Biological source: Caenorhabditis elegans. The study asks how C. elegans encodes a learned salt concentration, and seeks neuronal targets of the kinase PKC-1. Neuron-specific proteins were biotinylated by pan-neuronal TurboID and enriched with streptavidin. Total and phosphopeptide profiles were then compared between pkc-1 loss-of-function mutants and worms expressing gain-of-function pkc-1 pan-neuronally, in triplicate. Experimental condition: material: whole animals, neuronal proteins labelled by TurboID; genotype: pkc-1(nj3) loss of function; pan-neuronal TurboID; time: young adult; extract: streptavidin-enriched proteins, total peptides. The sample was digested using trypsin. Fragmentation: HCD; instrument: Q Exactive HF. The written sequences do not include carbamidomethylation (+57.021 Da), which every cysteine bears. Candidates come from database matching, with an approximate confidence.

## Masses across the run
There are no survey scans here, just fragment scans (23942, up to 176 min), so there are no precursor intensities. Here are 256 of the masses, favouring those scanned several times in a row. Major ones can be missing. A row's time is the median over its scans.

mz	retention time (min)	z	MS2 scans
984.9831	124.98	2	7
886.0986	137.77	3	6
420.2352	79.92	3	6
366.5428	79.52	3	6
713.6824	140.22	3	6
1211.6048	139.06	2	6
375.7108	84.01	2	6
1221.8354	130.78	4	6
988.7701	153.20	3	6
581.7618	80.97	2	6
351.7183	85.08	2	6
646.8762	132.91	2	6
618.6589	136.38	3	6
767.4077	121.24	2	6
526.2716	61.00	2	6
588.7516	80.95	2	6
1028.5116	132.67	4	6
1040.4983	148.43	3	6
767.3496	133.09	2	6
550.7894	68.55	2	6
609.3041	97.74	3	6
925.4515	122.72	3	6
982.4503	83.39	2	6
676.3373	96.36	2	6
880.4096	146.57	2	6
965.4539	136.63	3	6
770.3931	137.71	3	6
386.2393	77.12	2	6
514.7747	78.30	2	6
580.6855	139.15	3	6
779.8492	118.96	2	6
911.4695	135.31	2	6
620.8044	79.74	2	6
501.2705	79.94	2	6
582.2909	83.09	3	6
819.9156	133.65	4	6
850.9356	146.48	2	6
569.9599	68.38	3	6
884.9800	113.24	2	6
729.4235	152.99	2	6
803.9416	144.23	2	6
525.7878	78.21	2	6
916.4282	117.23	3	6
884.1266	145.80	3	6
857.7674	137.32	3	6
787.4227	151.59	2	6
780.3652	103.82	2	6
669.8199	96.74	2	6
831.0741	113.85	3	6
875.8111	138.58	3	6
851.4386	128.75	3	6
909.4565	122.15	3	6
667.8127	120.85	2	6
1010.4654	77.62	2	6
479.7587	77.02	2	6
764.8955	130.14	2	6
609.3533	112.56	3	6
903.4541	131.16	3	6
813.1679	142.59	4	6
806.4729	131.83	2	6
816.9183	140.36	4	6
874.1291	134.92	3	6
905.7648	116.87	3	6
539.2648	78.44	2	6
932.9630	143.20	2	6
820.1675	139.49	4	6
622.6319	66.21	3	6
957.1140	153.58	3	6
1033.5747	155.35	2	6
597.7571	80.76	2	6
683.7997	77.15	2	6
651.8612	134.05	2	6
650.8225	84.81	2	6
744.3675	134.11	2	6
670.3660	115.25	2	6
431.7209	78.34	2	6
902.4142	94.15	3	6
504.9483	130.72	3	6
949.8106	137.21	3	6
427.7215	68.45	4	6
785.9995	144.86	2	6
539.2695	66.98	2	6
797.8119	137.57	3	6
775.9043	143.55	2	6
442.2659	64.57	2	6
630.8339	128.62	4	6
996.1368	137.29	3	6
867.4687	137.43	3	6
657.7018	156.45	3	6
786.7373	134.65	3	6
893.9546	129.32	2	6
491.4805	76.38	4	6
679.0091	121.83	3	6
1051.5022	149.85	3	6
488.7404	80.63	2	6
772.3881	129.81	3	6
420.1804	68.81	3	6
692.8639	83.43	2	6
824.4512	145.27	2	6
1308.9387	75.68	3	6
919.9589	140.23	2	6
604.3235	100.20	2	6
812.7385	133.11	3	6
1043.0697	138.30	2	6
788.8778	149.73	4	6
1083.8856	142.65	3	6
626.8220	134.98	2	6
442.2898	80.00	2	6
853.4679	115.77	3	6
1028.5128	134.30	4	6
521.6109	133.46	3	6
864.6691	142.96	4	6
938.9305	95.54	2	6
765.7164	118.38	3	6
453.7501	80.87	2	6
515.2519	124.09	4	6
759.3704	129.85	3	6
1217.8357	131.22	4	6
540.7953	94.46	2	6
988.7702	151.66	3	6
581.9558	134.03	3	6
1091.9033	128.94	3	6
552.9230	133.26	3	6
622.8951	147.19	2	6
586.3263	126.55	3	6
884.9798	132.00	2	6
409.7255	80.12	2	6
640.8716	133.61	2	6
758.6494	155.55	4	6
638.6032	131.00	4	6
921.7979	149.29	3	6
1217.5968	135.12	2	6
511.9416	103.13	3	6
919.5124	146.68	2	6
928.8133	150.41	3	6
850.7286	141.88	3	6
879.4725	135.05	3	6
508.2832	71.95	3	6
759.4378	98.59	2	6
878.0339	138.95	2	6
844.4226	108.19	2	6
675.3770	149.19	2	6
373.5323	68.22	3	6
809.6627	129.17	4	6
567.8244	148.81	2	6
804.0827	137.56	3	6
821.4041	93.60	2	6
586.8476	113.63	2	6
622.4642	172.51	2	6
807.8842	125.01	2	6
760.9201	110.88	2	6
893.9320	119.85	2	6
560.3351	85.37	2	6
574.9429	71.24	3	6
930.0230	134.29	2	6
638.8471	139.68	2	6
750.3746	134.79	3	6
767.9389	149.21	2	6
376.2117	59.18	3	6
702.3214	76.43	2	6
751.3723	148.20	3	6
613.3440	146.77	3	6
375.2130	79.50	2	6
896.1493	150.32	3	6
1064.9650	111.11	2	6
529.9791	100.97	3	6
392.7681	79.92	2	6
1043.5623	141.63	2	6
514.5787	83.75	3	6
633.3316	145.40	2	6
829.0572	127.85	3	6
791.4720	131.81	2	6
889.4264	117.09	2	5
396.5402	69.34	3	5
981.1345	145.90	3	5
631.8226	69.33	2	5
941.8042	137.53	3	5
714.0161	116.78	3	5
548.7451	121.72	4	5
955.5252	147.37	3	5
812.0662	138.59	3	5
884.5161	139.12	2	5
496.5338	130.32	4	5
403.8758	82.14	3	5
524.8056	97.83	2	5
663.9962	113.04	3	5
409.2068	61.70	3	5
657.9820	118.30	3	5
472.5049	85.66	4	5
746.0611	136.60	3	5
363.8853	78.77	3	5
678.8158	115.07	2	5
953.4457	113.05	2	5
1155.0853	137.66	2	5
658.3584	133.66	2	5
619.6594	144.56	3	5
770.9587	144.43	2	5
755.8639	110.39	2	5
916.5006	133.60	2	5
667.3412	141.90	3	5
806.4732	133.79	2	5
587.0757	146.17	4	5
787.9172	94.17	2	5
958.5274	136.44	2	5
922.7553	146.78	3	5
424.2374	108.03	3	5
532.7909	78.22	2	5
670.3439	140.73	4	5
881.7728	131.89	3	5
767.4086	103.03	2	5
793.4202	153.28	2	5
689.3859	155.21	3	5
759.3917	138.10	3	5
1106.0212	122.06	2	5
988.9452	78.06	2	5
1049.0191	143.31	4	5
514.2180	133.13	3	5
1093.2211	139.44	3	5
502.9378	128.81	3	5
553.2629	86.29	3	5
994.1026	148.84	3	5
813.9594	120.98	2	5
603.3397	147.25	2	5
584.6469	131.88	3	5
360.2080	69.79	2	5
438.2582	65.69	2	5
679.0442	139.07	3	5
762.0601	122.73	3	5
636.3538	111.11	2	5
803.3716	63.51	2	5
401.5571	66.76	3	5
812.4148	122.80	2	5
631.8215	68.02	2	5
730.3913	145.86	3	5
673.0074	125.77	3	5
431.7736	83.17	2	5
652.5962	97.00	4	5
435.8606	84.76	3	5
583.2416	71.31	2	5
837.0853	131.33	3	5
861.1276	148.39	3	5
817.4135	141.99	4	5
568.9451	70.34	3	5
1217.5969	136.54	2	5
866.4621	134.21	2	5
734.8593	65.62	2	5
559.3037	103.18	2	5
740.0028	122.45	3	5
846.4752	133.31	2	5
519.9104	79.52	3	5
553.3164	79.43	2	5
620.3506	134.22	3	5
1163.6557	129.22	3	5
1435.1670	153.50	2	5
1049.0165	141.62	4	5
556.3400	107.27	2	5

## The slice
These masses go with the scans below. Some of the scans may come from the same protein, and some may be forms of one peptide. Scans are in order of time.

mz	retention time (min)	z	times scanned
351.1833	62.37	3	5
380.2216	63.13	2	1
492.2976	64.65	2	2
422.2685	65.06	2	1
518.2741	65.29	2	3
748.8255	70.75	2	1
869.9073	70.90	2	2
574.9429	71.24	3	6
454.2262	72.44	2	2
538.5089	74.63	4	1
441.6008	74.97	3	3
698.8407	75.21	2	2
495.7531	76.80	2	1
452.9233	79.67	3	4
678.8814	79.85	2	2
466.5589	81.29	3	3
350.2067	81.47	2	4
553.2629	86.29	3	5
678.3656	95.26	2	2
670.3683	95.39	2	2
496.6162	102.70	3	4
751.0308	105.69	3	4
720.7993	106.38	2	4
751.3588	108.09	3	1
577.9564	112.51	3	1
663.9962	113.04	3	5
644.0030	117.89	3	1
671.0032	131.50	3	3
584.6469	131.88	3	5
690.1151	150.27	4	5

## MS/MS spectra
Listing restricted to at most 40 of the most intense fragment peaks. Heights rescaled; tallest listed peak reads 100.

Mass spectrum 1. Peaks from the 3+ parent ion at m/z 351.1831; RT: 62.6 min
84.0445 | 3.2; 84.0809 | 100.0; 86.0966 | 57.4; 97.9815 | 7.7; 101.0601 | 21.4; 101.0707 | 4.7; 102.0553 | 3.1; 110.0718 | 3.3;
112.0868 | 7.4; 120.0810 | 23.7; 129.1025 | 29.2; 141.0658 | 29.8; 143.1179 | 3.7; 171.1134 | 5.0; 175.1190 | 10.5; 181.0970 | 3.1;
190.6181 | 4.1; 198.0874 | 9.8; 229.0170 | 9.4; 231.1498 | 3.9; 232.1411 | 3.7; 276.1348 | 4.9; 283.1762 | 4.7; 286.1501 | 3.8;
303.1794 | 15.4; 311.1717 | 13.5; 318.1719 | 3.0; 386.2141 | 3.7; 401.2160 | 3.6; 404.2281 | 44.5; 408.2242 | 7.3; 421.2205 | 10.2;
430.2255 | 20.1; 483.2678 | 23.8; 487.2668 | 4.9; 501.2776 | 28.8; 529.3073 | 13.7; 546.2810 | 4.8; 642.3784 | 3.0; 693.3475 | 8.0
Ions assigned: 175.12 y1 +R; 232.14 y2 +G; 303.18 y3 +A; 501.28 y5 +PT; 404.23 b4; 276.13 b5++ +M[Oxidation]; 286.15 y3-NH3; 483.27 y5-H2O; 120.08 b3-H2O++; 386.21 b4-H2O; 487.27 b5-CH4SO; 84.08 K-NH3 immonium; 112.09 R-NH3 immonium
Peptide call: KGAFM[Oxidation]PTAGR
How sure: 0.99
Runners-up: nothing close
Protein: Methylcrotonoyl-CoA carboxylase subunit alpha, mitochondrial (mccc-1, O45430)

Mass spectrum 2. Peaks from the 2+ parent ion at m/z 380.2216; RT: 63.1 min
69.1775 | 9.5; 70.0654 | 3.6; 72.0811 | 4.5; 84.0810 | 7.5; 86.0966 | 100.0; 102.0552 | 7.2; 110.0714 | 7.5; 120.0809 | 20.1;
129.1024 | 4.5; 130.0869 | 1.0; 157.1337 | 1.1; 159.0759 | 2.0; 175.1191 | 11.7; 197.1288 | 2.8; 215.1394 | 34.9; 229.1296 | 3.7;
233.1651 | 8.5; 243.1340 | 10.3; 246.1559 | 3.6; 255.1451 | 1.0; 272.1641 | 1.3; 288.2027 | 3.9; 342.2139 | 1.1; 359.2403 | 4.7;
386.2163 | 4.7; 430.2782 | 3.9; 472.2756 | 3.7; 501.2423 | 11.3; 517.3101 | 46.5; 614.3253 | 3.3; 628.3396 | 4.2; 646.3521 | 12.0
Ions assigned: 175.12 y1 +R; 246.16 y2 +A; 359.24 y3 +L; 430.28 y4 +A; 517.31 y5 +S; 646.35 y6 +E; 243.13 b2 +LE; 229.13 y2-NH3; 342.21 y3-NH3; 628.34 y6-H2O; 215.14 a2; 159.08 internal SA; 86.10 L/I immonium; 102.06 E immonium
Peptide call: LESALAR
How sure: 0.99
Runners-up: nothing close
Protein: Methylcrotonoyl-CoA carboxylase subunit alpha, mitochondrial (mccc-1, O45430)

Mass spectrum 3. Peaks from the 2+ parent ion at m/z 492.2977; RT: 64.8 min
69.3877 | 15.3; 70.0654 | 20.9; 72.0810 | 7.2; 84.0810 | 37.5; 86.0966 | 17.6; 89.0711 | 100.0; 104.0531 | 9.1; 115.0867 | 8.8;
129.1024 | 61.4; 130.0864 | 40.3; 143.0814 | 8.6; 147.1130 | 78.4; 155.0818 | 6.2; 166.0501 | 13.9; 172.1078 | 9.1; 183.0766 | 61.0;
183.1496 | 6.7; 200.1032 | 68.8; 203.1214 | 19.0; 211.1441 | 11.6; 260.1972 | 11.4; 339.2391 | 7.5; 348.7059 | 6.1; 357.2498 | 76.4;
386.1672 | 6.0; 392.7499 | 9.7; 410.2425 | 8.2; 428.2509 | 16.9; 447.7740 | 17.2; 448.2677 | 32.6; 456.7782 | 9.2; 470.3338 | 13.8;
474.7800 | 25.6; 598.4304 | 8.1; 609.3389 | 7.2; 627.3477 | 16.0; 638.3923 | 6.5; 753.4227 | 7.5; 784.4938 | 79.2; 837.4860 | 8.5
Ions assigned: 147.11 y1 +K; 260.20 y2 +L; 357.25 y3 +P; 470.33 y4 +L; 598.43 y5 +K; 784.49 y7 +GE; 392.75 y7++; 456.78 y8++ +Q; 200.10 b2 +AQ; 386.17 b4 +GE; 627.35 b6 +KL; 837.49 b8 +PL; 129.10 y1-H2O; 130.09 y1-NH3; 339.24 y3-H2O; 447.77 y8-H2O++; 448.27 y8-NH3++; 183.08 b2-NH3; 609.34 b6-H2O; 410.24 b8-H2O++; 172.11 a2; 183.15 internal LP-CO; 211.14 internal LP; 428.25 internal GEKL; 70.07 P immonium; 84.08 K-NH3 immonium; 86.10 L/I immonium
Peptide call: AQGEKLPLK
How sure: 0.99
Runners-up: nothing close
Protein: Methylcrotonoyl-CoA carboxylase subunit alpha, mitochondrial (mccc-1, O45430)

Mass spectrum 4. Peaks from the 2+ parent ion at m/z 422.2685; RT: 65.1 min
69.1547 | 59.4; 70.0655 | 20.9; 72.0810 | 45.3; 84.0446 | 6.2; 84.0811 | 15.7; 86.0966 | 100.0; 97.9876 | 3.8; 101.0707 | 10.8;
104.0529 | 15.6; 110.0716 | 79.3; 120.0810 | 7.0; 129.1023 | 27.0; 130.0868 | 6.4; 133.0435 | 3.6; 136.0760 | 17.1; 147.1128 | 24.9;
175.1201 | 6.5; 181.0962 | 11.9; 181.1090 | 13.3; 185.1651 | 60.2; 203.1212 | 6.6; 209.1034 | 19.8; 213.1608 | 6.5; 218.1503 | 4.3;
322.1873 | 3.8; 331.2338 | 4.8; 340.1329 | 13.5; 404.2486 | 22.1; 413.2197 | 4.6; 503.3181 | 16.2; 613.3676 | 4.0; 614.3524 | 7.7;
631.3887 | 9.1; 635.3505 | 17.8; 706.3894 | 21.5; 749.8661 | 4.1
Ions assigned: 147.11 y1 +K; 218.15 y2 +A; 331.23 y3 +L; 503.32 y5 +AT; 213.16 b2 +LV; 129.10 y1-H2O; 130.09 y1-NH3; 613.37 y6-H2O; 614.35 y6-NH3; 185.17 a2; 72.08 V immonium; 84.04 Q-NH3 immonium; 84.08 K-NH3 immonium; 86.10 L/I immonium; 101.07 Q immonium
Peptide call: LVQATLAK
How sure: 0.98
Runners-up: nothing close
Protein: Nucleolar protein 16 (CELE_F49E2.5, A0A4V0IKJ7)

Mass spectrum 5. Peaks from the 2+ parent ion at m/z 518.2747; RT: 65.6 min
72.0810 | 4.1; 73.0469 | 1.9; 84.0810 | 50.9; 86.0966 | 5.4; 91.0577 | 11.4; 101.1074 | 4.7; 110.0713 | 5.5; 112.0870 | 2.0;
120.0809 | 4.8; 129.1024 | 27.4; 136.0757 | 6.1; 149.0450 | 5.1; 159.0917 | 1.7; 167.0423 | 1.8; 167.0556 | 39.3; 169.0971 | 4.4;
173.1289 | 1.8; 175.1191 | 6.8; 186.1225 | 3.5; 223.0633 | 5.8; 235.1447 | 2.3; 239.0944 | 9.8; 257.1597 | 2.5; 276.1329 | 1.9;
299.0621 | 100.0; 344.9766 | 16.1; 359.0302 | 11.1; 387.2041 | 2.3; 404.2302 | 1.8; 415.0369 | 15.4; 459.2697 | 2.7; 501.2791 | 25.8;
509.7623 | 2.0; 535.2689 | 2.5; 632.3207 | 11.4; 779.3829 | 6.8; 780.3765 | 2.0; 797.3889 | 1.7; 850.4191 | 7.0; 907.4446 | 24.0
Compared with scan 1, this peptide measures about 15.99 Da lighter. Shared peaks include that scan's b4, y1 and y5.
Ions assigned: 175.12 y1 +R; 501.28 y5; 779.38 y7 +FM; 850.42 y8 +A; 907.44 y9 +G; 186.12 b2 +KG; 257.16 b3 +A; 404.23 b4 +F; 535.27 b5 +M; 632.32 b6 +P; 169.10 b2-NH3; 387.20 b4-NH3; 101.11 a1; 509.76 prec-NH3++; 276.13 internal GAF; 84.08 K-NH3 immonium; 112.09 R-NH3 immonium; 120.08 F immonium
Peptide call: KGAFMPTAGR
How sure: 0.99
Runners-up: nothing close
Protein: Methylcrotonoyl-CoA carboxylase subunit alpha, mitochondrial (mccc-1, O45430)

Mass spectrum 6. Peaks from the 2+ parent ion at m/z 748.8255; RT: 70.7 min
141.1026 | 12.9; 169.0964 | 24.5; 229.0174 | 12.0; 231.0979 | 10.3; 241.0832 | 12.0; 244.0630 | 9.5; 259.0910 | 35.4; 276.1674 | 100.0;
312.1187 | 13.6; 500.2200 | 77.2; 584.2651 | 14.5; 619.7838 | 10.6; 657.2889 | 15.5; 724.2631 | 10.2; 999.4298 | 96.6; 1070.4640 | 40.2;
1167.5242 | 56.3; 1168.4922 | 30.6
Ions assigned: 276.17 y2 +TR; 999.43 y8; 500.22 y8++; 1070.46 y9 +A; 1167.52 y10 +P; 584.27 y10++; 619.78 y11++ +A; 259.09 b2 +EE; 241.08 b2-H2O; 312.12 b3-H2O; 231.10 a2; 141.10 internal AP-CO; 169.10 internal AP
Peptide call: EEAPAPNMEHDTR
How sure: 0.99
Runners-up: nothing close
Protein: Methylcrotonoyl-CoA carboxylase subunit alpha, mitochondrial (mccc-1, O45430)

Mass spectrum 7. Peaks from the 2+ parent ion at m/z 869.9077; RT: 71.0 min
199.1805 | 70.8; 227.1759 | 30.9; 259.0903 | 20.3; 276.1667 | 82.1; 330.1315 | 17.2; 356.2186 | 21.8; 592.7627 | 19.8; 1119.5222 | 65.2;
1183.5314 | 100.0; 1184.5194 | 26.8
Ions assigned: 276.17 y2 +TR; 1183.53 y10; 227.18 b2 +II; 356.22 b3 +E; 1119.52 y10-CH4SO; 199.18 a2; 259.09 internal EE; 330.13 internal EEA
Peptide call: IIEEAPAPNM[Oxidation]EHDTR
How sure: 0.90
Runners-up: nothing close
Protein: Methylcrotonoyl-CoA carboxylase subunit alpha, mitochondrial (mccc-1, O45430)

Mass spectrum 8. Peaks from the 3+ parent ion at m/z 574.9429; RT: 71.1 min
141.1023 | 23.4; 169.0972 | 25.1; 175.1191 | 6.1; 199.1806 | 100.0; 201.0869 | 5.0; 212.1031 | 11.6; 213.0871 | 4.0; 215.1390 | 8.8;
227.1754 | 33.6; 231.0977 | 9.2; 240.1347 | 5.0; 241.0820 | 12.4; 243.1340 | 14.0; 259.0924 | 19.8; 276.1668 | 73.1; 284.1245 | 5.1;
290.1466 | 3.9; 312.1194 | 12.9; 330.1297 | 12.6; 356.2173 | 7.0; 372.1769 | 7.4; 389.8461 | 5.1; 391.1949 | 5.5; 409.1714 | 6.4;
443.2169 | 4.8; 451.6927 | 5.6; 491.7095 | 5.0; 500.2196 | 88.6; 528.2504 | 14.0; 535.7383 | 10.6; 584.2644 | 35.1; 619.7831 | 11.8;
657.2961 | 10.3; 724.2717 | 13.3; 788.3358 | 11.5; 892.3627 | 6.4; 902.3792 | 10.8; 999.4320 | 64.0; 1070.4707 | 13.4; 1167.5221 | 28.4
Against scan 7, the neutral mass is about 15.99 Da lighter. Recurring here: that scan's b2, b3 and y2. Moved by the same mass: scan 7's y10 to 1167.52.
Ions assigned: 175.12 y1 +R; 276.17 y2 +T; 391.19 y3 +D; 528.25 y4 +H; 657.30 y5 +E; 788.34 y6 +M; 902.38 y7 +N; 451.69 y7++; 999.43 y8 +P; 500.22 y8++; 1070.47 y9 +A; 535.74 y9++; 1167.52 y10 +P; 584.26 y10++; 619.78 y11++ +A; 227.18 b2 +II; 356.22 b3 +E; 491.71 y8-NH3++; 199.18 a2; 141.10 internal AP-CO; 169.10 internal AP; 201.09 internal EA; 212.10 internal PN; 215.14 internal IE-CO; 231.10 internal EE-CO; 240.13 internal APA; 241.08 internal EE-H2O; 243.13 internal IE; 259.09 internal EE; 312.12 internal EEA-H2O; 330.13 internal EEA; 372.18 internal IEE; 443.22 internal IEEA; 724.27 internal PNMEHD
Peptide call: IIEEAPAPNMEHDTR
How sure: 0.99
Runners-up: nothing close
Protein: Methylcrotonoyl-CoA carboxylase subunit alpha, mitochondrial (mccc-1, O45430)

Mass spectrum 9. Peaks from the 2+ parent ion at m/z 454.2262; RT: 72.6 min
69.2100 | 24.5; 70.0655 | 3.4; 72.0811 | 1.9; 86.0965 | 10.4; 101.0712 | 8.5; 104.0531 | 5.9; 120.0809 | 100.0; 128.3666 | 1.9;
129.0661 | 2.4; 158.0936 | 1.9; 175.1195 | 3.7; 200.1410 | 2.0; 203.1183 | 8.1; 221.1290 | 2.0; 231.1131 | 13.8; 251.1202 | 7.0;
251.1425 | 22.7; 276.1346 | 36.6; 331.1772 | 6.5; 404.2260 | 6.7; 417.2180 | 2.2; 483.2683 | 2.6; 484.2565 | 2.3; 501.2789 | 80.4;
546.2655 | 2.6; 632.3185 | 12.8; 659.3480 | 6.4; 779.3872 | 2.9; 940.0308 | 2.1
Relative to scan 5, this peptide measures about 128.10 Da lighter. The peaks in common include scan 5's y1, y5 and y7. Moved by the same mass: that scan's b3 to 129.07 (b2 here), b4 to 276.13 (b3 here).
Ions assigned: 175.12 y1 +R; 404.23 y4 +TAG; 501.28 y5 +P; 251.14 y5++; 632.32 y6 +M; 779.39 y7 +F; 129.07 b2 +GA; 276.13 b3 +F; 158.09 y1-NH3; 483.27 y5-H2O; 484.26 y5-NH3; 101.07 a2; 70.07 P immonium; 104.05 M immonium; 120.08 F immonium
Peptide call: GAFMPTAGR
How sure: 0.99
Runners-up: nothing close
Protein: Methylcrotonoyl-CoA carboxylase subunit alpha, mitochondrial (mccc-1, O45430)

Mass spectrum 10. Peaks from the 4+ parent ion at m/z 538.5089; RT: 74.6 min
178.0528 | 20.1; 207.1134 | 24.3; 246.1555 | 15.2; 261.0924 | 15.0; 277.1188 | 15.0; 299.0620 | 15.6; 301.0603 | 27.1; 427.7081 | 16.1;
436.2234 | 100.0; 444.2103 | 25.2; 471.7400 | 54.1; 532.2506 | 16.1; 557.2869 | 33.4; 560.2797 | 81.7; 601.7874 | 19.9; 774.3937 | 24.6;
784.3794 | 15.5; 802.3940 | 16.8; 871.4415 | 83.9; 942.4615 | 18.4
Ions assigned: 532.25 y4; 774.39 y6 +NK; 871.44 y7 +P; 436.22 y7++; 942.46 y8 +A; 471.74 y8++; 601.79 y10++ +EM; 444.21 b4; 557.29 b5 +I; 802.39 b8 +TGS; 427.71 y7-NH3++; 784.38 b8-H2O; 261.09 internal EM; 277.12 internal FE
Peptide call: KGEEITGSFEMAPNKNNER
How sure: 0.90
Runners-up: nothing close
Protein: Protein arginine N-methyltransferase 1 (prmt-1, Q9U2X0)

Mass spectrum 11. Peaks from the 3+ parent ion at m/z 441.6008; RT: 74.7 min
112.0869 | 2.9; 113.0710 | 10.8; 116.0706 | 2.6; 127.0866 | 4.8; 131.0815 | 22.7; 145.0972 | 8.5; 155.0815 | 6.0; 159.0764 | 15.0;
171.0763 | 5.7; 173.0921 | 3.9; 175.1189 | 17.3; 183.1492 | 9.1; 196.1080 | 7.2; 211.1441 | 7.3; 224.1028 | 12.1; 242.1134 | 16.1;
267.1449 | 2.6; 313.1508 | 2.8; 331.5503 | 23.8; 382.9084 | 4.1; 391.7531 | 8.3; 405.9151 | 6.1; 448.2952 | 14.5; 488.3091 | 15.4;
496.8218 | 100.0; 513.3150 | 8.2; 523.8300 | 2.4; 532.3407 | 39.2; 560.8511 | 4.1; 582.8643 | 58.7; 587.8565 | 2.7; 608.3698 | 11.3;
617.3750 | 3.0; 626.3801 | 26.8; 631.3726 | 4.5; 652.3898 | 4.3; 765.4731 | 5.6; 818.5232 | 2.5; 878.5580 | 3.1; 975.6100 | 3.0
Ions assigned: 175.12 y1 +R; 513.32 y4 +PIQ; 391.75 y6++ +IR; 448.30 y7++ +L; 496.82 y8++ +P; 532.34 y9++ +A; 582.86 y10++ +T; 626.38 y11++ +S; 159.08 b2 +AS; 652.39 y5-NH3; 765.47 y6-NH3; 878.56 y7-NH3; 975.61 y8-NH3; 488.31 y8-NH3++; 523.83 y9-NH3++; 617.38 y11-H2O++; 242.11 b3-H2O; 313.15 b4-H2O; 131.08 a2; 145.10 internal TA-CO; 155.08 internal TA-H2O; 173.09 internal TA; 183.15 internal PL-CO; 211.14 internal PL; 112.09 R-NH3 immonium
Peptide call: ASTAPLIRPIQR
How sure: 0.99
Runners-up: nothing close
Protein: Methylcrotonoyl-CoA carboxylase subunit alpha, mitochondrial (mccc-1, O45430)

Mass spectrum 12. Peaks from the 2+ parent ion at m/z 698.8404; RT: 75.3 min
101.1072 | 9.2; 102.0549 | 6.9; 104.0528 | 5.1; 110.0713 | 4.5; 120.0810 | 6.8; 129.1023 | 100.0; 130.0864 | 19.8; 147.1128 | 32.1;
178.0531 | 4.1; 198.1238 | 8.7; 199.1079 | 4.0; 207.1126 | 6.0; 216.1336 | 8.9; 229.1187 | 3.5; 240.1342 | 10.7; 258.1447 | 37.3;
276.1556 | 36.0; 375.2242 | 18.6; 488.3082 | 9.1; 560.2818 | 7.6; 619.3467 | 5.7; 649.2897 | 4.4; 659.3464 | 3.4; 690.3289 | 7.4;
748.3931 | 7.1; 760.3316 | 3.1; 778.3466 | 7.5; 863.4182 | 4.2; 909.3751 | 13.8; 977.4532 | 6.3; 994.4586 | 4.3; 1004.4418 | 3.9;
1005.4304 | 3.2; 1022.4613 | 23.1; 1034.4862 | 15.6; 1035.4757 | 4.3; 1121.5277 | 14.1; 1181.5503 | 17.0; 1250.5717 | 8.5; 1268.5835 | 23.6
Ions assigned: 147.11 y1 +K; 276.16 y2 +E; 375.22 y3 +V; 488.31 y4 +L; 619.35 y5 +M; 748.39 y6 +E; 863.42 y7 +D; 977.45 y8 +N; 1034.49 y9 +G; 1181.55 y10 +F; 1268.58 y11 +S; 216.13 b2 +KS; 649.29 b6; 909.38 b8 +EM; 1022.46 b9 +L; 1121.53 b10 +V; 1250.57 b11 +E; 129.10 y1-H2O; 130.09 y1-NH3; 258.14 y2-H2O; 198.12 b2-H2O; 199.11 b2-NH3; 760.33 b7-H2O; 1004.44 b9-H2O; 1005.43 b9-NH3; 101.11 a1; 690.33 prec-NH3++; 229.12 internal VE; 102.05 E immonium; 104.05 M immonium; 120.08 F immonium
Peptide call: KSFGNDEMLVEK
How sure: 0.99
Runners-up: nothing close
Protein: Methylcrotonoyl-CoA carboxylase subunit alpha, mitochondrial (mccc-1, O45430)

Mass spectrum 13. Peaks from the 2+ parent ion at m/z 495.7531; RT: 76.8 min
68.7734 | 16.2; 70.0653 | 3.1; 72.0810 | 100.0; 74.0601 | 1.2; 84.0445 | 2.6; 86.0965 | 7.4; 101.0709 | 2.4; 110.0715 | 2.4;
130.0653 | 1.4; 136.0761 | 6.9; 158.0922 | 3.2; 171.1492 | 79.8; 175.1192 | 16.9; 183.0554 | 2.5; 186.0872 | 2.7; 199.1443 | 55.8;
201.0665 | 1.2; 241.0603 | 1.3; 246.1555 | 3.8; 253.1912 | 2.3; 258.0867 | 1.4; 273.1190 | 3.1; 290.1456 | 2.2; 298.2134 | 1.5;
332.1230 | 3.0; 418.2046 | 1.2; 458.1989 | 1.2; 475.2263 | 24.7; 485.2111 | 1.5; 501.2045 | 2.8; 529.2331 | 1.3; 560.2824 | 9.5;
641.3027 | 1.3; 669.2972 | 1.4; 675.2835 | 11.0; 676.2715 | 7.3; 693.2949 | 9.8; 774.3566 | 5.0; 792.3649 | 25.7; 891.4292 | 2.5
Ions assigned: 175.12 y1 +R; 290.15 y2 +D; 418.20 y3 +Q; 475.23 y4 +G; 693.29 y5 +W[Dioxidation]; 792.36 y6 +V; 891.43 y7 +V; 199.14 b2 +VV; 298.21 b3 +V; 158.09 y1-NH3; 273.12 y2-NH3; 458.20 y4-NH3; 675.28 y5-H2O; 676.27 y5-NH3; 774.36 y6-H2O; 171.15 a2; 186.09 internal GQ; 72.08 V immonium; 84.04 Q-NH3 immonium; 101.07 Q immonium
Peptide call: VVVW[Dioxidation]GQDR
How sure: 0.90
Runners-up: nothing close
Protein: Methylcrotonoyl-CoA carboxylase subunit alpha, mitochondrial (mccc-1, O45430)

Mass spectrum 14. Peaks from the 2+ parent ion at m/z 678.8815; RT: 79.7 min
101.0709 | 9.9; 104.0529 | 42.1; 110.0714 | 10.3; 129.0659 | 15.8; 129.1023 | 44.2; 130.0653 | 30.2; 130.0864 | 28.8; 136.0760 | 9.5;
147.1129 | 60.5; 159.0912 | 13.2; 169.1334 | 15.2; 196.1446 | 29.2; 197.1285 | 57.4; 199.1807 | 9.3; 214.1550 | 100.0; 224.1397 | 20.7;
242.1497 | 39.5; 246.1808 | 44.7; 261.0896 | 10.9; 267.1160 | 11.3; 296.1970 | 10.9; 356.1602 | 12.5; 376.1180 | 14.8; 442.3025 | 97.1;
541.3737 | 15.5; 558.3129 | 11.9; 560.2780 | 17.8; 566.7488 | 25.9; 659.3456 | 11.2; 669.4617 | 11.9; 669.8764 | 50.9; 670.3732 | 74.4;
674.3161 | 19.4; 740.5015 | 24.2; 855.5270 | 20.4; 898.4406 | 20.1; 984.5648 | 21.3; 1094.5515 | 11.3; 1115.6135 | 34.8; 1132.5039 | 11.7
Ions assigned: 147.11 y1 +K; 246.18 y2 +V; 442.30 y4 +PV; 541.37 y5 +V; 669.46 y6 +K; 740.50 y7 +A; 855.53 y8 +D; 984.56 y9 +E; 1115.61 y10 +M; 558.31 y10++; 242.15 b2 +QI; 129.10 y1-H2O; 130.09 y1-NH3; 224.14 b2-H2O; 356.16 b3-NH3; 898.44 b8-NH3; 1094.55 b10-NH3; 101.07 a1; 214.16 a2; 669.88 prec-H2O++; 670.37 prec-NH3++; 169.13 internal VP-CO; 197.13 internal VP; 261.09 internal ME; 296.20 internal VPV; 376.12 internal MED; 104.05 M immonium
Peptide call: QIMEDAKVPVVK
How sure: 0.99
Runners-up: nothing close
Protein: Methylcrotonoyl-CoA carboxylase subunit alpha, mitochondrial (mccc-1, O45430)

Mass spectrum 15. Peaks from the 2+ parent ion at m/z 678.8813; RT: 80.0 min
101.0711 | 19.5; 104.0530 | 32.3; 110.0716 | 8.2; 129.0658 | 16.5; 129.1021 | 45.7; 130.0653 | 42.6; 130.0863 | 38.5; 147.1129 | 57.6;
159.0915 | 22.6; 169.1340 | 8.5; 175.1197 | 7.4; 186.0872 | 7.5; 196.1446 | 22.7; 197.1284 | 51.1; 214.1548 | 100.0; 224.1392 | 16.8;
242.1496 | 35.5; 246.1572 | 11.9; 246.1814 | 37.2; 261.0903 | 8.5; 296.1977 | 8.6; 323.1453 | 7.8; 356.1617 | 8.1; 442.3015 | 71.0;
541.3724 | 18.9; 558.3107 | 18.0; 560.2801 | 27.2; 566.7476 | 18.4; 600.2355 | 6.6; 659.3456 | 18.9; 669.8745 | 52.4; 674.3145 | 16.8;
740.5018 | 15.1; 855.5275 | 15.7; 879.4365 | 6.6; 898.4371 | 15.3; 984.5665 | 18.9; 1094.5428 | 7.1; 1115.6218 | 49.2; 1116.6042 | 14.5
The same precursor as scan 14 and at about the same time. The peaks in common include scan 14's y2, y4, y5, y7, y8, y9, y10 and y10++.
Ions assigned: 147.11 y1 +K; 246.18 y2 +V; 442.30 y4 +PV; 541.37 y5 +V; 740.50 y7 +AK; 855.53 y8 +D; 984.57 y9 +E; 1115.62 y10 +M; 558.31 y10++; 242.15 b2 +QI; 129.10 y1-H2O; 130.09 y1-NH3; 224.14 b2-H2O; 356.16 b3-NH3; 600.24 b5-NH3; 898.44 b8-NH3; 1094.54 b10-NH3; 101.07 a1; 214.15 a2; 669.87 prec-H2O++; 169.13 internal VP-CO; 197.13 internal VP; 261.09 internal ME; 296.20 internal VPV; 104.05 M immonium
Peptide call: QIMEDAKVPVVK
How sure: 0.99
Runners-up: nothing close
Protein: Methylcrotonoyl-CoA carboxylase subunit alpha, mitochondrial (mccc-1, O45430)

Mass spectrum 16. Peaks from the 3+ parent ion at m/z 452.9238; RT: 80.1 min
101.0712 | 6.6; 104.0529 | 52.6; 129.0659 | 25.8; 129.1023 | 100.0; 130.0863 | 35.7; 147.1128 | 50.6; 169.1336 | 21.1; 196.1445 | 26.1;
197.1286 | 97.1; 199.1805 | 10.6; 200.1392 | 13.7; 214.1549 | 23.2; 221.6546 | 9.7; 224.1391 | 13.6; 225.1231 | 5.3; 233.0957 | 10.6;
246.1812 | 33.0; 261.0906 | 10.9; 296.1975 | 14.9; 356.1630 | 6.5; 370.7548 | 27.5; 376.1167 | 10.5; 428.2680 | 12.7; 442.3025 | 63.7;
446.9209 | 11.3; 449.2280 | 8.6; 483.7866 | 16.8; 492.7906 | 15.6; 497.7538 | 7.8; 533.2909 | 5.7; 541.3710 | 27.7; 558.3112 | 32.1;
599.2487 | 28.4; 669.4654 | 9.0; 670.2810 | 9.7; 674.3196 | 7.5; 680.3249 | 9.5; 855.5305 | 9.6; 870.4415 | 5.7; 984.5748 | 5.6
The same neutral mass as scan 14, in a different charge state and at about the same time. The peaks in common include that scan's y1, y2, y4, y5, y6, y8, y9 and y10++.
Ions assigned: 147.11 y1 +K; 246.18 y2 +V; 442.30 y4 +PV; 221.65 y4++; 541.37 y5 +V; 669.47 y6 +K; 370.75 y7++ +A; 855.53 y8 +D; 428.27 y8++; 984.57 y9 +E; 492.79 y9++; 558.31 y10++ +M; 129.10 y1-H2O; 130.09 y1-NH3; 483.79 y9-H2O++; 224.14 b2-H2O; 225.12 b2-NH3; 356.16 b3-NH3; 599.25 b5-H2O; 670.28 b6-H2O; 449.23 b8-H2O++; 497.75 b9-H2O++; 101.07 a1; 214.15 a2; 446.92 prec-H2O+++; 169.13 internal VP-CO; 197.13 internal VP; 200.14 internal AK; 233.10 internal ME-CO; 261.09 internal ME; 296.20 internal VPV; 376.12 internal MED; 104.05 M immonium
Peptide call: QIMEDAKVPVVK
How sure: 0.99
Runners-up: nothing close
Protein: Methylcrotonoyl-CoA carboxylase subunit alpha, mitochondrial (mccc-1, O45430)

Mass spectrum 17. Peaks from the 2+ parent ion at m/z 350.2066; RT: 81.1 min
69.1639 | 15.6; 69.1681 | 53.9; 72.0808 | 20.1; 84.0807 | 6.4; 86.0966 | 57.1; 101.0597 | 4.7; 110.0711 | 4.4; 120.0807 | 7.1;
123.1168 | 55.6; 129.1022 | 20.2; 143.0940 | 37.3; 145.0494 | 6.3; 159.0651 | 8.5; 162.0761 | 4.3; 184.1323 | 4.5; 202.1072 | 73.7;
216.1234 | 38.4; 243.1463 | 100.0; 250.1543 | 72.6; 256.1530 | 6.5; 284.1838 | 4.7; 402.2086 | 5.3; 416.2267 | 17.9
Ions assigned: no assignments
Peptide call: none found

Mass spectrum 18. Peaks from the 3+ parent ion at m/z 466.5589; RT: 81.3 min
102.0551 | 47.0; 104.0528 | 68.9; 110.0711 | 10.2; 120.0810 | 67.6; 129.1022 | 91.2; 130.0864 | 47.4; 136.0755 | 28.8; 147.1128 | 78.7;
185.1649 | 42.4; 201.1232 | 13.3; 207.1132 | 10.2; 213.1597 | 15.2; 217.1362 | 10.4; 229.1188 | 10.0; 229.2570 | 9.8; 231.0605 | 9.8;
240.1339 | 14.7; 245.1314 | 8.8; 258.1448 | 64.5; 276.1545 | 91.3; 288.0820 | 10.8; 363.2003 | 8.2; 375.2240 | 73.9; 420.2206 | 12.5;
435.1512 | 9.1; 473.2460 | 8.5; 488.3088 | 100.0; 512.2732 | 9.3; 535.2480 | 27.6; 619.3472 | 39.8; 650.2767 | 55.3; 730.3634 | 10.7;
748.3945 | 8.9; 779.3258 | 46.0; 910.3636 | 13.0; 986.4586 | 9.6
Against scan 12, the neutral mass is about 0.99 Da heavier. Recurring here: scan 12's y1, y2, y3, y4, y5 and y6. Moved by the same mass: that scan's b6 to 650.28, b8 to 910.36.
Ions assigned: 147.11 y1 +K; 276.15 y2 +E; 375.22 y3 +V; 488.31 y4 +L; 619.35 y5 +M; 748.39 y6 +E; 363.20 b3 +KSF; 420.22 b4 +G; 535.25 b5 +N[Deamidated]; 650.28 b6 +D; 779.33 b7 +E; 910.36 b8 +M; 129.10 y1-H2O; 130.09 y1-NH3; 258.14 y2-H2O; 185.16 internal LV-CO; 201.12 internal VE-CO; 213.16 internal LV; 217.14 internal ML-CO; 229.12 internal VE; 231.06 internal N[Deamidated]D; 245.13 internal ML; 288.08 internal GN[Deamidated]D; 435.15 internal FGN[Deamidated]D; 473.25 internal EMLV; 102.06 E immonium; 104.05 M immonium; 120.08 F immonium
Peptide call: KSFGN[Deamidated]DEMLVEK
How sure: 0.98
Runners-up: nothing close
Protein: Methylcrotonoyl-CoA carboxylase subunit alpha, mitochondrial (mccc-1, O45430)

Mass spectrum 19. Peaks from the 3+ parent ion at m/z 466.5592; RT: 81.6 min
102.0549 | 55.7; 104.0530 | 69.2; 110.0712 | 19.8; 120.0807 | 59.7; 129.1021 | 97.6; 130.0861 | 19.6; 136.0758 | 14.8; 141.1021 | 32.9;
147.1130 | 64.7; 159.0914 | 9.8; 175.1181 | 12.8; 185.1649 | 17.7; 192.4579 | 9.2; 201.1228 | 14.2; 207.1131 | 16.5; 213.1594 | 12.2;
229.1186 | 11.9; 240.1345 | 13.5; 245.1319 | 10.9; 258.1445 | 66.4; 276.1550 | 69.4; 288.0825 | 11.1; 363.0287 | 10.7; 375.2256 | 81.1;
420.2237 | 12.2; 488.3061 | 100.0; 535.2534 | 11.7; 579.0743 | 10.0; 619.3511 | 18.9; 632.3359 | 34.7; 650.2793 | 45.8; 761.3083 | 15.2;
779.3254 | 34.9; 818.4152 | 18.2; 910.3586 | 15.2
The same precursor as scan 18 and at about the same time. The peaks in common include that scan's b6, b7, b8, y1, y2, y3, y4 and y5.
Ions assigned: 147.11 y1 +K; 276.16 y2 +E; 375.23 y3 +V; 488.31 y4 +L; 619.35 y5 +M; 420.22 b4; 535.25 b5 +N[Deamidated]; 650.28 b6 +D; 779.33 b7 +E; 910.36 b8 +M; 129.10 y1-H2O; 130.09 y1-NH3; 258.14 y2-H2O; 761.31 b7-H2O; 185.16 internal LV-CO; 201.12 internal VE-CO; 213.16 internal LV; 229.12 internal VE; 245.13 internal ML; 288.08 internal GN[Deamidated]D; 102.05 E immonium; 104.05 M immonium; 120.08 F immonium
Peptide call: KSFGN[Deamidated]DEMLVEK
How sure: 0.98
Runners-up: nothing close
Protein: Methylcrotonoyl-CoA carboxylase subunit alpha, mitochondrial (mccc-1, O45430)

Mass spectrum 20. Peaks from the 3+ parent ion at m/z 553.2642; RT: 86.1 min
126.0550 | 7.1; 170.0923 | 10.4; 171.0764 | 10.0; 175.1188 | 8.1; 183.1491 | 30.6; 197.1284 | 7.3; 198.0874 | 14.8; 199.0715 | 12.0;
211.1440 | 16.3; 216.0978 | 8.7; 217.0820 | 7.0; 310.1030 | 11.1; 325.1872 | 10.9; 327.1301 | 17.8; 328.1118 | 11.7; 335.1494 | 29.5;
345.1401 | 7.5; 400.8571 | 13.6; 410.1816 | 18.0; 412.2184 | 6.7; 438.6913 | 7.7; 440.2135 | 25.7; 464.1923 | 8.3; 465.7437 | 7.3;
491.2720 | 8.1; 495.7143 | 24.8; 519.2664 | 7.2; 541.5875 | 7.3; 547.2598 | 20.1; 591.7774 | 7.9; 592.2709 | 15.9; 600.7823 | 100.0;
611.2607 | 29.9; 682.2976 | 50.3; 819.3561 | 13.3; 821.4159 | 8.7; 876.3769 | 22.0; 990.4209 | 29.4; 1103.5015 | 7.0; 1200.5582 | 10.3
Ions assigned: 175.12 y1 +R; 335.15 y2 +C; 464.19 y3 +E; 611.26 y4 +F; 682.30 y5 +A; 819.36 y6 +H; 410.18 y6++; 876.38 y7 +G; 438.69 y7++; 990.42 y8 +N; 495.71 y8++; 1103.50 y9 +L; 1200.56 y10 +P; 600.78 y10++; 216.10 b2 +QS; 345.14 b3 +E; 591.78 y10-H2O++; 592.27 y10-NH3++; 198.09 b2-H2O; 199.07 b2-NH3; 327.13 b3-H2O; 328.11 b3-NH3; 440.21 b4-H2O; 821.42 b8-H2O; 547.26 prec-H2O+++; 183.15 internal IP-CO; 211.14 internal IP; 217.08 internal SE; 325.19 internal PLN; 519.27 internal PLNGH
Peptide call: QSEIPLNGHAFECR
How sure: 0.99
Runners-up: nothing close
Protein: Methylcrotonoyl-CoA carboxylase subunit alpha, mitochondrial (mccc-1, O45430)

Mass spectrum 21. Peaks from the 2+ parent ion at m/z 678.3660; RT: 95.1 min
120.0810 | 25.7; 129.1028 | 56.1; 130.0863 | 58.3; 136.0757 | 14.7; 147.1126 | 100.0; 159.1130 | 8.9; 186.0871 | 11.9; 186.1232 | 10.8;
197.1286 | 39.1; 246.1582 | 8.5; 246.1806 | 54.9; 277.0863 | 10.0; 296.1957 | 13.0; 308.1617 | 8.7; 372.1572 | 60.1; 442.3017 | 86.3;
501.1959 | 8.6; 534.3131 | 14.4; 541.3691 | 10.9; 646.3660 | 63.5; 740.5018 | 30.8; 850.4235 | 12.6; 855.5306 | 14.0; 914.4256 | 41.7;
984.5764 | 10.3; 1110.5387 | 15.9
Against scan 15, the neutral mass is about 1.03 Da lighter. Recurring here: that scan's y1, y2, y4, y5, y7, y8 and y9.
Ions assigned: 147.11 y1 +K; 246.18 y2 +V; 442.30 y4 +PV; 541.37 y5 +V; 740.50 y7 +AK; 855.53 y8 +D; 984.58 y9 +E; 372.16 b3 +[Gln->pyro-Glu]-QIM[Oxidation]; 501.20 b4 +E; 914.43 b8; 1110.54 b10 +PV; 129.10 y1-H2O; 130.09 y1-NH3; 308.16 b3-CH4SO; 850.42 b8-CH4SO; 197.13 a2; 646.37 prec-CH4SO++; 277.09 internal M[Oxidation]E; 296.20 internal VPV
Peptide call: [Gln->pyro-Glu]-QIM[Oxidation]EDAKVPVVK
How sure: 0.99
Runners-up: nothing close
Protein: Methylcrotonoyl-CoA carboxylase subunit alpha, mitochondrial (mccc-1, O45430)

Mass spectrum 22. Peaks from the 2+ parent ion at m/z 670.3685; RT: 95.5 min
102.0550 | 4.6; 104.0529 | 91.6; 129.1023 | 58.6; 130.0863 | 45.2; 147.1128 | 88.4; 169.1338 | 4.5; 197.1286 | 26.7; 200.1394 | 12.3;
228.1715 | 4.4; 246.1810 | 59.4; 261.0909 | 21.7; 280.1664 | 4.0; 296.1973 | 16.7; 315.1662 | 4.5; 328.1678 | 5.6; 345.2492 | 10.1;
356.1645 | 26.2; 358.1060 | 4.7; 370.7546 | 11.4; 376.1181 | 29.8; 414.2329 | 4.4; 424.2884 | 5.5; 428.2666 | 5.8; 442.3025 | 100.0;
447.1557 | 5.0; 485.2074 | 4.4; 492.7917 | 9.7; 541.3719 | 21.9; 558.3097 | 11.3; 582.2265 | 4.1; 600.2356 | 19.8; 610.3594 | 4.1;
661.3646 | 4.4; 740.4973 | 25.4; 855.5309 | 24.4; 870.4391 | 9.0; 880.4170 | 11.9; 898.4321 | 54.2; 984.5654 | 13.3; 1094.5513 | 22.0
Relative to scan 21, the neutral mass is about 15.99 Da lighter. The peaks in common include scan 21's y1, y2, y4, y5, y7, y8 and y9. Moved by the same mass: that scan's b3 to 356.16, b4 to 485.21, b8 to 898.43, b10 to 1094.55.
Ions assigned: 147.11 y1 +K; 246.18 y2 +V; 345.25 y3 +V; 442.30 y4 +P; 541.37 y5 +V; 740.50 y7 +AK; 370.75 y7++; 855.53 y8 +D; 428.27 y8++; 984.57 y9 +E; 492.79 y9++; 558.31 y10++ +M; 356.16 b3 +[Gln->pyro-Glu]-QIM; 485.21 b4 +E; 600.24 b5 +D; 898.43 b8 +AKV; 1094.55 b10 +PV; 129.10 y1-H2O; 130.09 y1-NH3; 228.17 y2-H2O; 424.29 y4-H2O; 582.23 b5-H2O; 880.42 b8-H2O; 197.13 a2; 328.17 a3; 870.44 a8; 661.36 prec-H2O++; 200.14 internal AK; 261.09 internal ME; 296.20 internal VPV; 315.17 internal DAK; 358.11 internal MED-H2O; 376.12 internal MED; 414.23 internal DAKV; 447.16 internal MEDA; 102.06 E immonium; 104.05 M immonium
Peptide call: [Gln->pyro-Glu]-QIMEDAKVPVVK
How sure: 0.99
Runners-up: nothing close
Protein: Methylcrotonoyl-CoA carboxylase subunit alpha, mitochondrial (mccc-1, O45430)

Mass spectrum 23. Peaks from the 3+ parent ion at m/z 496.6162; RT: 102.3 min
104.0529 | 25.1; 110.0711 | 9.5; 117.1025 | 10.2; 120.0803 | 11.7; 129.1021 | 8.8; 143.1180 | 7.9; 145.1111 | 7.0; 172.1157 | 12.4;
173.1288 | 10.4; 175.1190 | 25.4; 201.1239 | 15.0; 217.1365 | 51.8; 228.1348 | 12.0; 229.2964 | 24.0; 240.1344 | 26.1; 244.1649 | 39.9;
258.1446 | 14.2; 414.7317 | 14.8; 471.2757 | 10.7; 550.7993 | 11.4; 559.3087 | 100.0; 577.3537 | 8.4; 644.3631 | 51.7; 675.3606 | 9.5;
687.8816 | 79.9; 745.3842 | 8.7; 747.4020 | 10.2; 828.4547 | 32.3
Ions assigned: 175.12 y1 +R; 577.35 y4 +FVR; 559.31 y9++; 644.36 y11++ +GL; 687.88 y12++ +S; 201.12 b2 +IS; 258.14 b3 +G; 675.36 y5-NH3; 550.80 y9-NH3++; 240.13 b3-H2O; 173.13 a2; 228.13 internal NI; 120.08 F immonium
Peptide call: ISGLPTNIDFVRR
How sure: 0.99
Runners-up: nothing close
Protein: Methylcrotonoyl-CoA carboxylase subunit alpha, mitochondrial (mccc-1, O45430)

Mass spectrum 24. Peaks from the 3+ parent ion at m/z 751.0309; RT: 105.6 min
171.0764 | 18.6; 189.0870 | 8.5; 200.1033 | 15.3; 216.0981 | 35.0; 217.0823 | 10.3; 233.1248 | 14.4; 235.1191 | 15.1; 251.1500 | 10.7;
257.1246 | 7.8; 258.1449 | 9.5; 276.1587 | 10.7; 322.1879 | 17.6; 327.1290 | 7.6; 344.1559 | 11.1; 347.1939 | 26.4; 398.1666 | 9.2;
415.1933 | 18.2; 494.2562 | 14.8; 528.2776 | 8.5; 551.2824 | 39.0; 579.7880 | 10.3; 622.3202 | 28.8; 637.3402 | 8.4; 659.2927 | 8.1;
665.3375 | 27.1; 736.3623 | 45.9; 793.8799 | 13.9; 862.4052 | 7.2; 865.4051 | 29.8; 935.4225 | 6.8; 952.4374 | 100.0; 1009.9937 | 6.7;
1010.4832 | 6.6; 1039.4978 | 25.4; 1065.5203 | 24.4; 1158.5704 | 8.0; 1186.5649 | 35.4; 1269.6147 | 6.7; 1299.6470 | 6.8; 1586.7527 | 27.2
Ions assigned: 276.16 y2 +EK; 347.19 y3 +A; 494.26 y4 +F; 551.28 y5 +G; 622.32 y6 +A; 736.36 y7 +N; 865.41 y8 +E; 952.44 y9 +S; 1065.52 y10 +L; 1269.61 y12 +GF; 1586.75 y15 +PGY; 793.88 y15++; 862.41 y16++ +H; 216.10 b3 +SGA; 344.16 b4 +Q; 415.19 b5 +A; 528.28 b6 +I; 665.34 b7 +H; 1039.50 b11; 1186.56 b12 +F; 1299.65 b13 +L; 258.14 y2-H2O; 1009.99 y19-NH3++; 327.13 b4-NH3; 398.17 b5-NH3; 637.34 a7; 1158.57 a12; 189.09 internal SE-CO; 200.10 internal AQ; 217.08 internal SE; 235.12 internal HP; 251.15 internal IH; 257.12 internal GAQ; 322.19 internal AIH
Peptide call: SGAQAIHPGYGFLSENAGFAEK
How sure: 0.99
Runners-up: nothing close
Protein: Methylcrotonoyl-CoA carboxylase subunit alpha, mitochondrial (mccc-1, O45430)

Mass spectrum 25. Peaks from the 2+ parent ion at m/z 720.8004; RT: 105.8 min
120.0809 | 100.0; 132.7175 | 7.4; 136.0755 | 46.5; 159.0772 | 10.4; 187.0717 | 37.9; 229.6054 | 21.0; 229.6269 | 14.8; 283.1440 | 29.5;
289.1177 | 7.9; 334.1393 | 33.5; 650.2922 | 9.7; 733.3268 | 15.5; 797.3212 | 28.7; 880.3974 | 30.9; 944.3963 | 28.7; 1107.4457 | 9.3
Ions assigned: 650.29 y5; 797.32 y6 +M[Oxidation]; 944.40 y7 +F; 1107.45 y8 +Y; 187.07 b2 +GE; 334.14 b3 +F; 733.33 y6-CH4SO; 880.40 y7-CH4SO; 159.08 a2; 120.08 F immonium; 136.08 Y immonium
Peptide call: GEFYFM[Oxidation]EMNTR
How sure: 0.95
Runners-up: nothing close
Protein: Methylcrotonoyl-CoA carboxylase subunit alpha, mitochondrial (mccc-1, O45430)

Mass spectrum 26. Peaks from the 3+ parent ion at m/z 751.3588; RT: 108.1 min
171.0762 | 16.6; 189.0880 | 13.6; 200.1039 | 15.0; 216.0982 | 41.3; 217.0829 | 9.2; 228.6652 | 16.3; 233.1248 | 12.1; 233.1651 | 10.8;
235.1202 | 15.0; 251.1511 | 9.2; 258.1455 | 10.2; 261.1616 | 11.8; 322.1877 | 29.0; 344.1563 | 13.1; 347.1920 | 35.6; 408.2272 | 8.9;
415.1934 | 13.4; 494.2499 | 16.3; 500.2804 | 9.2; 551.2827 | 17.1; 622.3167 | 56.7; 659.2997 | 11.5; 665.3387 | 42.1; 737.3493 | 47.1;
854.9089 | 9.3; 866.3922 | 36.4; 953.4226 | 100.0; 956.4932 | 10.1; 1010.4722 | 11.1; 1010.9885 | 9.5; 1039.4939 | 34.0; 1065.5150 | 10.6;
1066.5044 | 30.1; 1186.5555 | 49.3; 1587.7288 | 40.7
Relative to scan 24, the neutral mass is about 0.98 Da heavier. Recurring here: that scan's b4, b5, b7, b11, b12, y3, y5 and y6. Shifted by that mass: scan 24's y7 to 737.35, y8 to 866.39, y9 to 953.42, y10 to 1066.50, y15 to 1587.73.
Ions assigned: 347.19 y3 +AEK; 551.28 y5 +GF; 622.32 y6 +A; 737.35 y7 +N[Deamidated]; 866.39 y8 +E; 953.42 y9 +S; 1066.50 y10 +L; 1587.73 y15; 216.10 b3 +SGA; 344.16 b4 +Q; 415.19 b5 +A; 665.34 b7 +IH; 1039.49 b11; 1186.56 b12 +F; 258.15 y2-H2O; 1010.47 y19-NH3++; 189.09 internal SE-CO; 200.10 internal AQ; 217.08 internal SE; 233.17 internal FL-CO; 235.12 internal HP; 251.15 internal IH; 261.16 internal FL; 322.19 internal AIH
Peptide call: SGAQAIHPGYGFLSEN[Deamidated]AGFAEK
How sure: 0.99
Runners-up: nothing close
Protein: Methylcrotonoyl-CoA carboxylase subunit alpha, mitochondrial (mccc-1, O45430)

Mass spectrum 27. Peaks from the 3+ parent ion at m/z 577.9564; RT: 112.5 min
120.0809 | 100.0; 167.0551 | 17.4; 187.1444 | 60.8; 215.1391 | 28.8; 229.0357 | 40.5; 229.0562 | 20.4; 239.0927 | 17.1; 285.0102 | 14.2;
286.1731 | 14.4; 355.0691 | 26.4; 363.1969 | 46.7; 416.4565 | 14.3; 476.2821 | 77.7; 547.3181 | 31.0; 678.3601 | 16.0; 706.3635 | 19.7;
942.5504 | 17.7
Ions assigned: 363.20 y3 +TSR; 476.28 y4 +L; 547.32 y5 +A; 678.36 y6 +M; 706.36 b6; 187.14 internal LT-CO; 215.14 internal LT; 286.17 internal ALT; 120.08 F immonium
Peptide call: KVFAMEFSNMALTSR
How sure: 0.90
Runners-up: nothing close
Protein: Protein arginine N-methyltransferase 1 (prmt-1, Q9U2X0)

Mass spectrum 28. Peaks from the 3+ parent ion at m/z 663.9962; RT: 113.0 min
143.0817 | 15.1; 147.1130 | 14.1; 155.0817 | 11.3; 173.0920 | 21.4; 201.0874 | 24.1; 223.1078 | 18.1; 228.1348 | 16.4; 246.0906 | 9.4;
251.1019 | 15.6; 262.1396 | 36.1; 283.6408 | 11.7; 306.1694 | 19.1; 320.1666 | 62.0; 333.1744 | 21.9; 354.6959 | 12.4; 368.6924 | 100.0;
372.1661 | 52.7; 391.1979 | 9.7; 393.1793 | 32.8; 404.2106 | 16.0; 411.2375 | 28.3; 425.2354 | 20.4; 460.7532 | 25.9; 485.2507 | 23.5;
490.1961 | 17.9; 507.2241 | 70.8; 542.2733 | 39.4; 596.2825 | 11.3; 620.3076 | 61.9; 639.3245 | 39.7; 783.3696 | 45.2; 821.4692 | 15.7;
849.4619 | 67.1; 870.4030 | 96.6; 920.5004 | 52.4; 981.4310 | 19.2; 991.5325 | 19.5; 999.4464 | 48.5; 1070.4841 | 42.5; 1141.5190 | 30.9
Ions assigned: 147.11 y1 +K; 262.14 y2 +D; 393.18 y3 +M; 507.22 y4 +N; 620.31 y5 +L; 783.37 y6 +Y; 870.40 y7 +S; 999.45 y8 +E; 1070.48 y9 +A; 1141.52 y10 +A; 372.17 b3 +AYH; 485.25 b4 +I; 542.27 b5 +G; 639.32 b6 +P; 320.17 b6++; 368.69 b7++ +P; 849.46 b8 +L; 425.24 b8++; 920.50 b9 +A; 460.75 b9++; 991.53 b10 +A; 490.20 y4-NH3; 981.43 y8-H2O; 821.47 a8; 143.08 internal AA; 155.08 internal GP; 173.09 internal AE-CO; 201.09 internal AE; 223.11 internal SY-CO; 228.13 internal LN; 246.09 internal NM; 251.10 internal SY; 391.20 internal YLN
Peptide call: AYHIGPPLAAESYLNMDK
How sure: 0.99
Runners-up: nothing close
Protein: Methylcrotonoyl-CoA carboxylase subunit alpha, mitochondrial (mccc-1, O45430)

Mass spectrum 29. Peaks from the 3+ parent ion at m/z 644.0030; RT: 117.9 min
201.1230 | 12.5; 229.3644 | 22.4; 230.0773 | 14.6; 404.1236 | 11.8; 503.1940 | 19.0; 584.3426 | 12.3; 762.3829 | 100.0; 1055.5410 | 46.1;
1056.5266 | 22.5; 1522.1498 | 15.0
Ions assigned: 762.38 y6; 584.34 b5; 1055.54 b9; 230.08 internal ND; 404.12 internal CQD; 503.19 internal NDIC
Peptide call: VKVEQELNDICQDVLK
How sure: 0.60
Runners-up: nothing close
Protein: 14-3-3-like protein 1 (par-5, P41932), if the peptide is right

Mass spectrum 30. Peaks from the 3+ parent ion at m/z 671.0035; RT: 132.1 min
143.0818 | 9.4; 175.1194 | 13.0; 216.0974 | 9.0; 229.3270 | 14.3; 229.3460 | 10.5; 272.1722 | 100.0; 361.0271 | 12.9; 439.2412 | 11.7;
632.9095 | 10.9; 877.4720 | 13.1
Ions assigned: 175.12 y1 +R; 272.17 y2 +P; 143.08 b2 +AA
Peptide call: AAAAVGYVGAGTVEFIM[Oxidation]DPR
How sure: 0.60
Runners-up: nothing close
Protein: Methylcrotonoyl-CoA carboxylase subunit alpha, mitochondrial (mccc-1, O45430), if the peptide is right

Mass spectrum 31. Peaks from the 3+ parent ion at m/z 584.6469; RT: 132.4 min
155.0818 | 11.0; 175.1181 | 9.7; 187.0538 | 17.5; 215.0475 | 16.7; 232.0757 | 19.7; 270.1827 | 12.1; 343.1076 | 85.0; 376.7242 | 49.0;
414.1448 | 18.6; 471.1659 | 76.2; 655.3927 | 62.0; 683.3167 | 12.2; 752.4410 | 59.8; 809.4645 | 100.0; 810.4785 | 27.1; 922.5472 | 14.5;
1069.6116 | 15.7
Ions assigned: 175.12 y1 +R; 655.39 y6; 752.44 y7 +P; 376.72 y7++; 809.46 y8 +G; 922.55 y9 +I; 1069.61 y10 +F; 232.08 b2 +CA; 343.11 b3 +Q[Ammonia-loss]; 414.14 b4 +A; 471.17 b5 +G; 683.32 b7 +LV; 155.08 internal GP; 270.18 internal GLV
Peptide call: CAQ[Ammonia-loss]AGLVFIGPPAQAIR
How sure: 0.75
Runners-up: nothing close
Protein: Methylcrotonoyl-CoA carboxylase subunit alpha, mitochondrial (mccc-1, O45430), if the peptide is right

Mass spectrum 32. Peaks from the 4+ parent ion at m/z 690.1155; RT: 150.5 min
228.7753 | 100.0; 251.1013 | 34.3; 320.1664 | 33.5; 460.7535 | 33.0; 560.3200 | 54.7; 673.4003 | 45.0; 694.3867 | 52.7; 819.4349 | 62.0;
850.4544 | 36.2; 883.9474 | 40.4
Ions assigned: 560.32 y5; 673.40 y6 +I; 694.39 y12++; 819.43 y14++ +SY; 883.95 y15++ +E; 320.17 b6++; 460.75 b9++ +PLA; 251.10 internal SY
Peptide call: AYHIGPPLAAESYLNMDKIINSALR
How sure: 0.90
Runners-up: nothing close
Protein: Methylcrotonoyl-CoA carboxylase subunit alpha, mitochondrial (mccc-1, O45430)

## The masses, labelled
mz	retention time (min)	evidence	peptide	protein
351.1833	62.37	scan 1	KGAFM[Oxidation]PTAGR	mccc-1
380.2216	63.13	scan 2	LESALAR	mccc-1
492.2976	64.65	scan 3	AQGEKLPLK	mccc-1
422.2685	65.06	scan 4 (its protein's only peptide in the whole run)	LVQATLAK	Nucleolar protein 16 (A0A4V0IKJ7) (rests on one peptide)
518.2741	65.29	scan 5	KGAFMPTAGR	mccc-1
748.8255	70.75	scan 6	EEAPAPNMEHDTR	mccc-1
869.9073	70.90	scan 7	IIEEAPAPNM[Oxidation]EHDTR	mccc-1
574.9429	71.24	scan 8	IIEEAPAPNMEHDTR	mccc-1
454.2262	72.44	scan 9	GAFMPTAGR	mccc-1
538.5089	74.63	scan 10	KGEEITGSFEMAPNKNNER	prmt-1
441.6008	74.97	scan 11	ASTAPLIRPIQR	mccc-1
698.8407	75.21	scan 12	KSFGNDEMLVEK	mccc-1
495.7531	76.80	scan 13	VVVW[Dioxidation]GQDR	mccc-1
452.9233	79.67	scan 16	QIMEDAKVPVVK	mccc-1
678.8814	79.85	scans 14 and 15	QIMEDAKVPVVK	mccc-1
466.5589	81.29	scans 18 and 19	KSFGN[Deamidated]DEMLVEK	mccc-1
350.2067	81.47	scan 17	unlabelled	-
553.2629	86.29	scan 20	QSEIPLNGHAFECR	mccc-1
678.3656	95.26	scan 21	[Gln->pyro-Glu]-QIM[Oxidation]EDAKVPVVK	mccc-1
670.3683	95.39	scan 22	[Gln->pyro-Glu]-QIMEDAKVPVVK	mccc-1
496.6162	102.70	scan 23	ISGLPTNIDFVRR	mccc-1
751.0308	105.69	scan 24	SGAQAIHPGYGFLSENAGFAEK	mccc-1
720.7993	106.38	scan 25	GEFYFM[Oxidation]EMNTR	mccc-1
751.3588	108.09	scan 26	SGAQAIHPGYGFLSEN[Deamidated]AGFAEK	mccc-1
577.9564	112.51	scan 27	KVFAMEFSNMALTSR	prmt-1
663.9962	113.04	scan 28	AYHIGPPLAAESYLNMDK	mccc-1
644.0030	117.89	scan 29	VKVEQELNDICQDVLK (uncertain)	par-5, if the peptide is right
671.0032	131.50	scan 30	AAAAVGYVGAGTVEFIM[Oxidation]DPR (uncertain)	mccc-1, if the peptide is right
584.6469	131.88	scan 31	CAQ[Ammonia-loss]AGLVFIGPPAQAIR (uncertain)	mccc-1, if the peptide is right
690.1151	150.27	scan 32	AYHIGPPLAAESYLNMDKIINSALR	mccc-1

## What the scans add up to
- Scans 1, 2, 3, 5, 6, 7, 8, 9, 11, 12, 13, 14, 15, 16, 18, 19, 20, 21, 22, 23, 24, 25, 26, 28 and 32: 16 peptides of Methylcrotonoyl-CoA carboxylase subunit alpha, mitochondrial (mccc-1, O45430). These scans cover residues 10-21, 65-111, 138-149, 207-218, 255-269, 299-309, 333-355, 363-372, 405-412, 419-425 and 428-440 of its 671 residues. Scans 30 and 31 may belong here too.
- Scans 10 and 27: 2 peptides of Protein arginine N-methyltransferase 1 (prmt-1, Q9U2X0). These scans cover residues 87-101 and 304-322 of its 348 residues.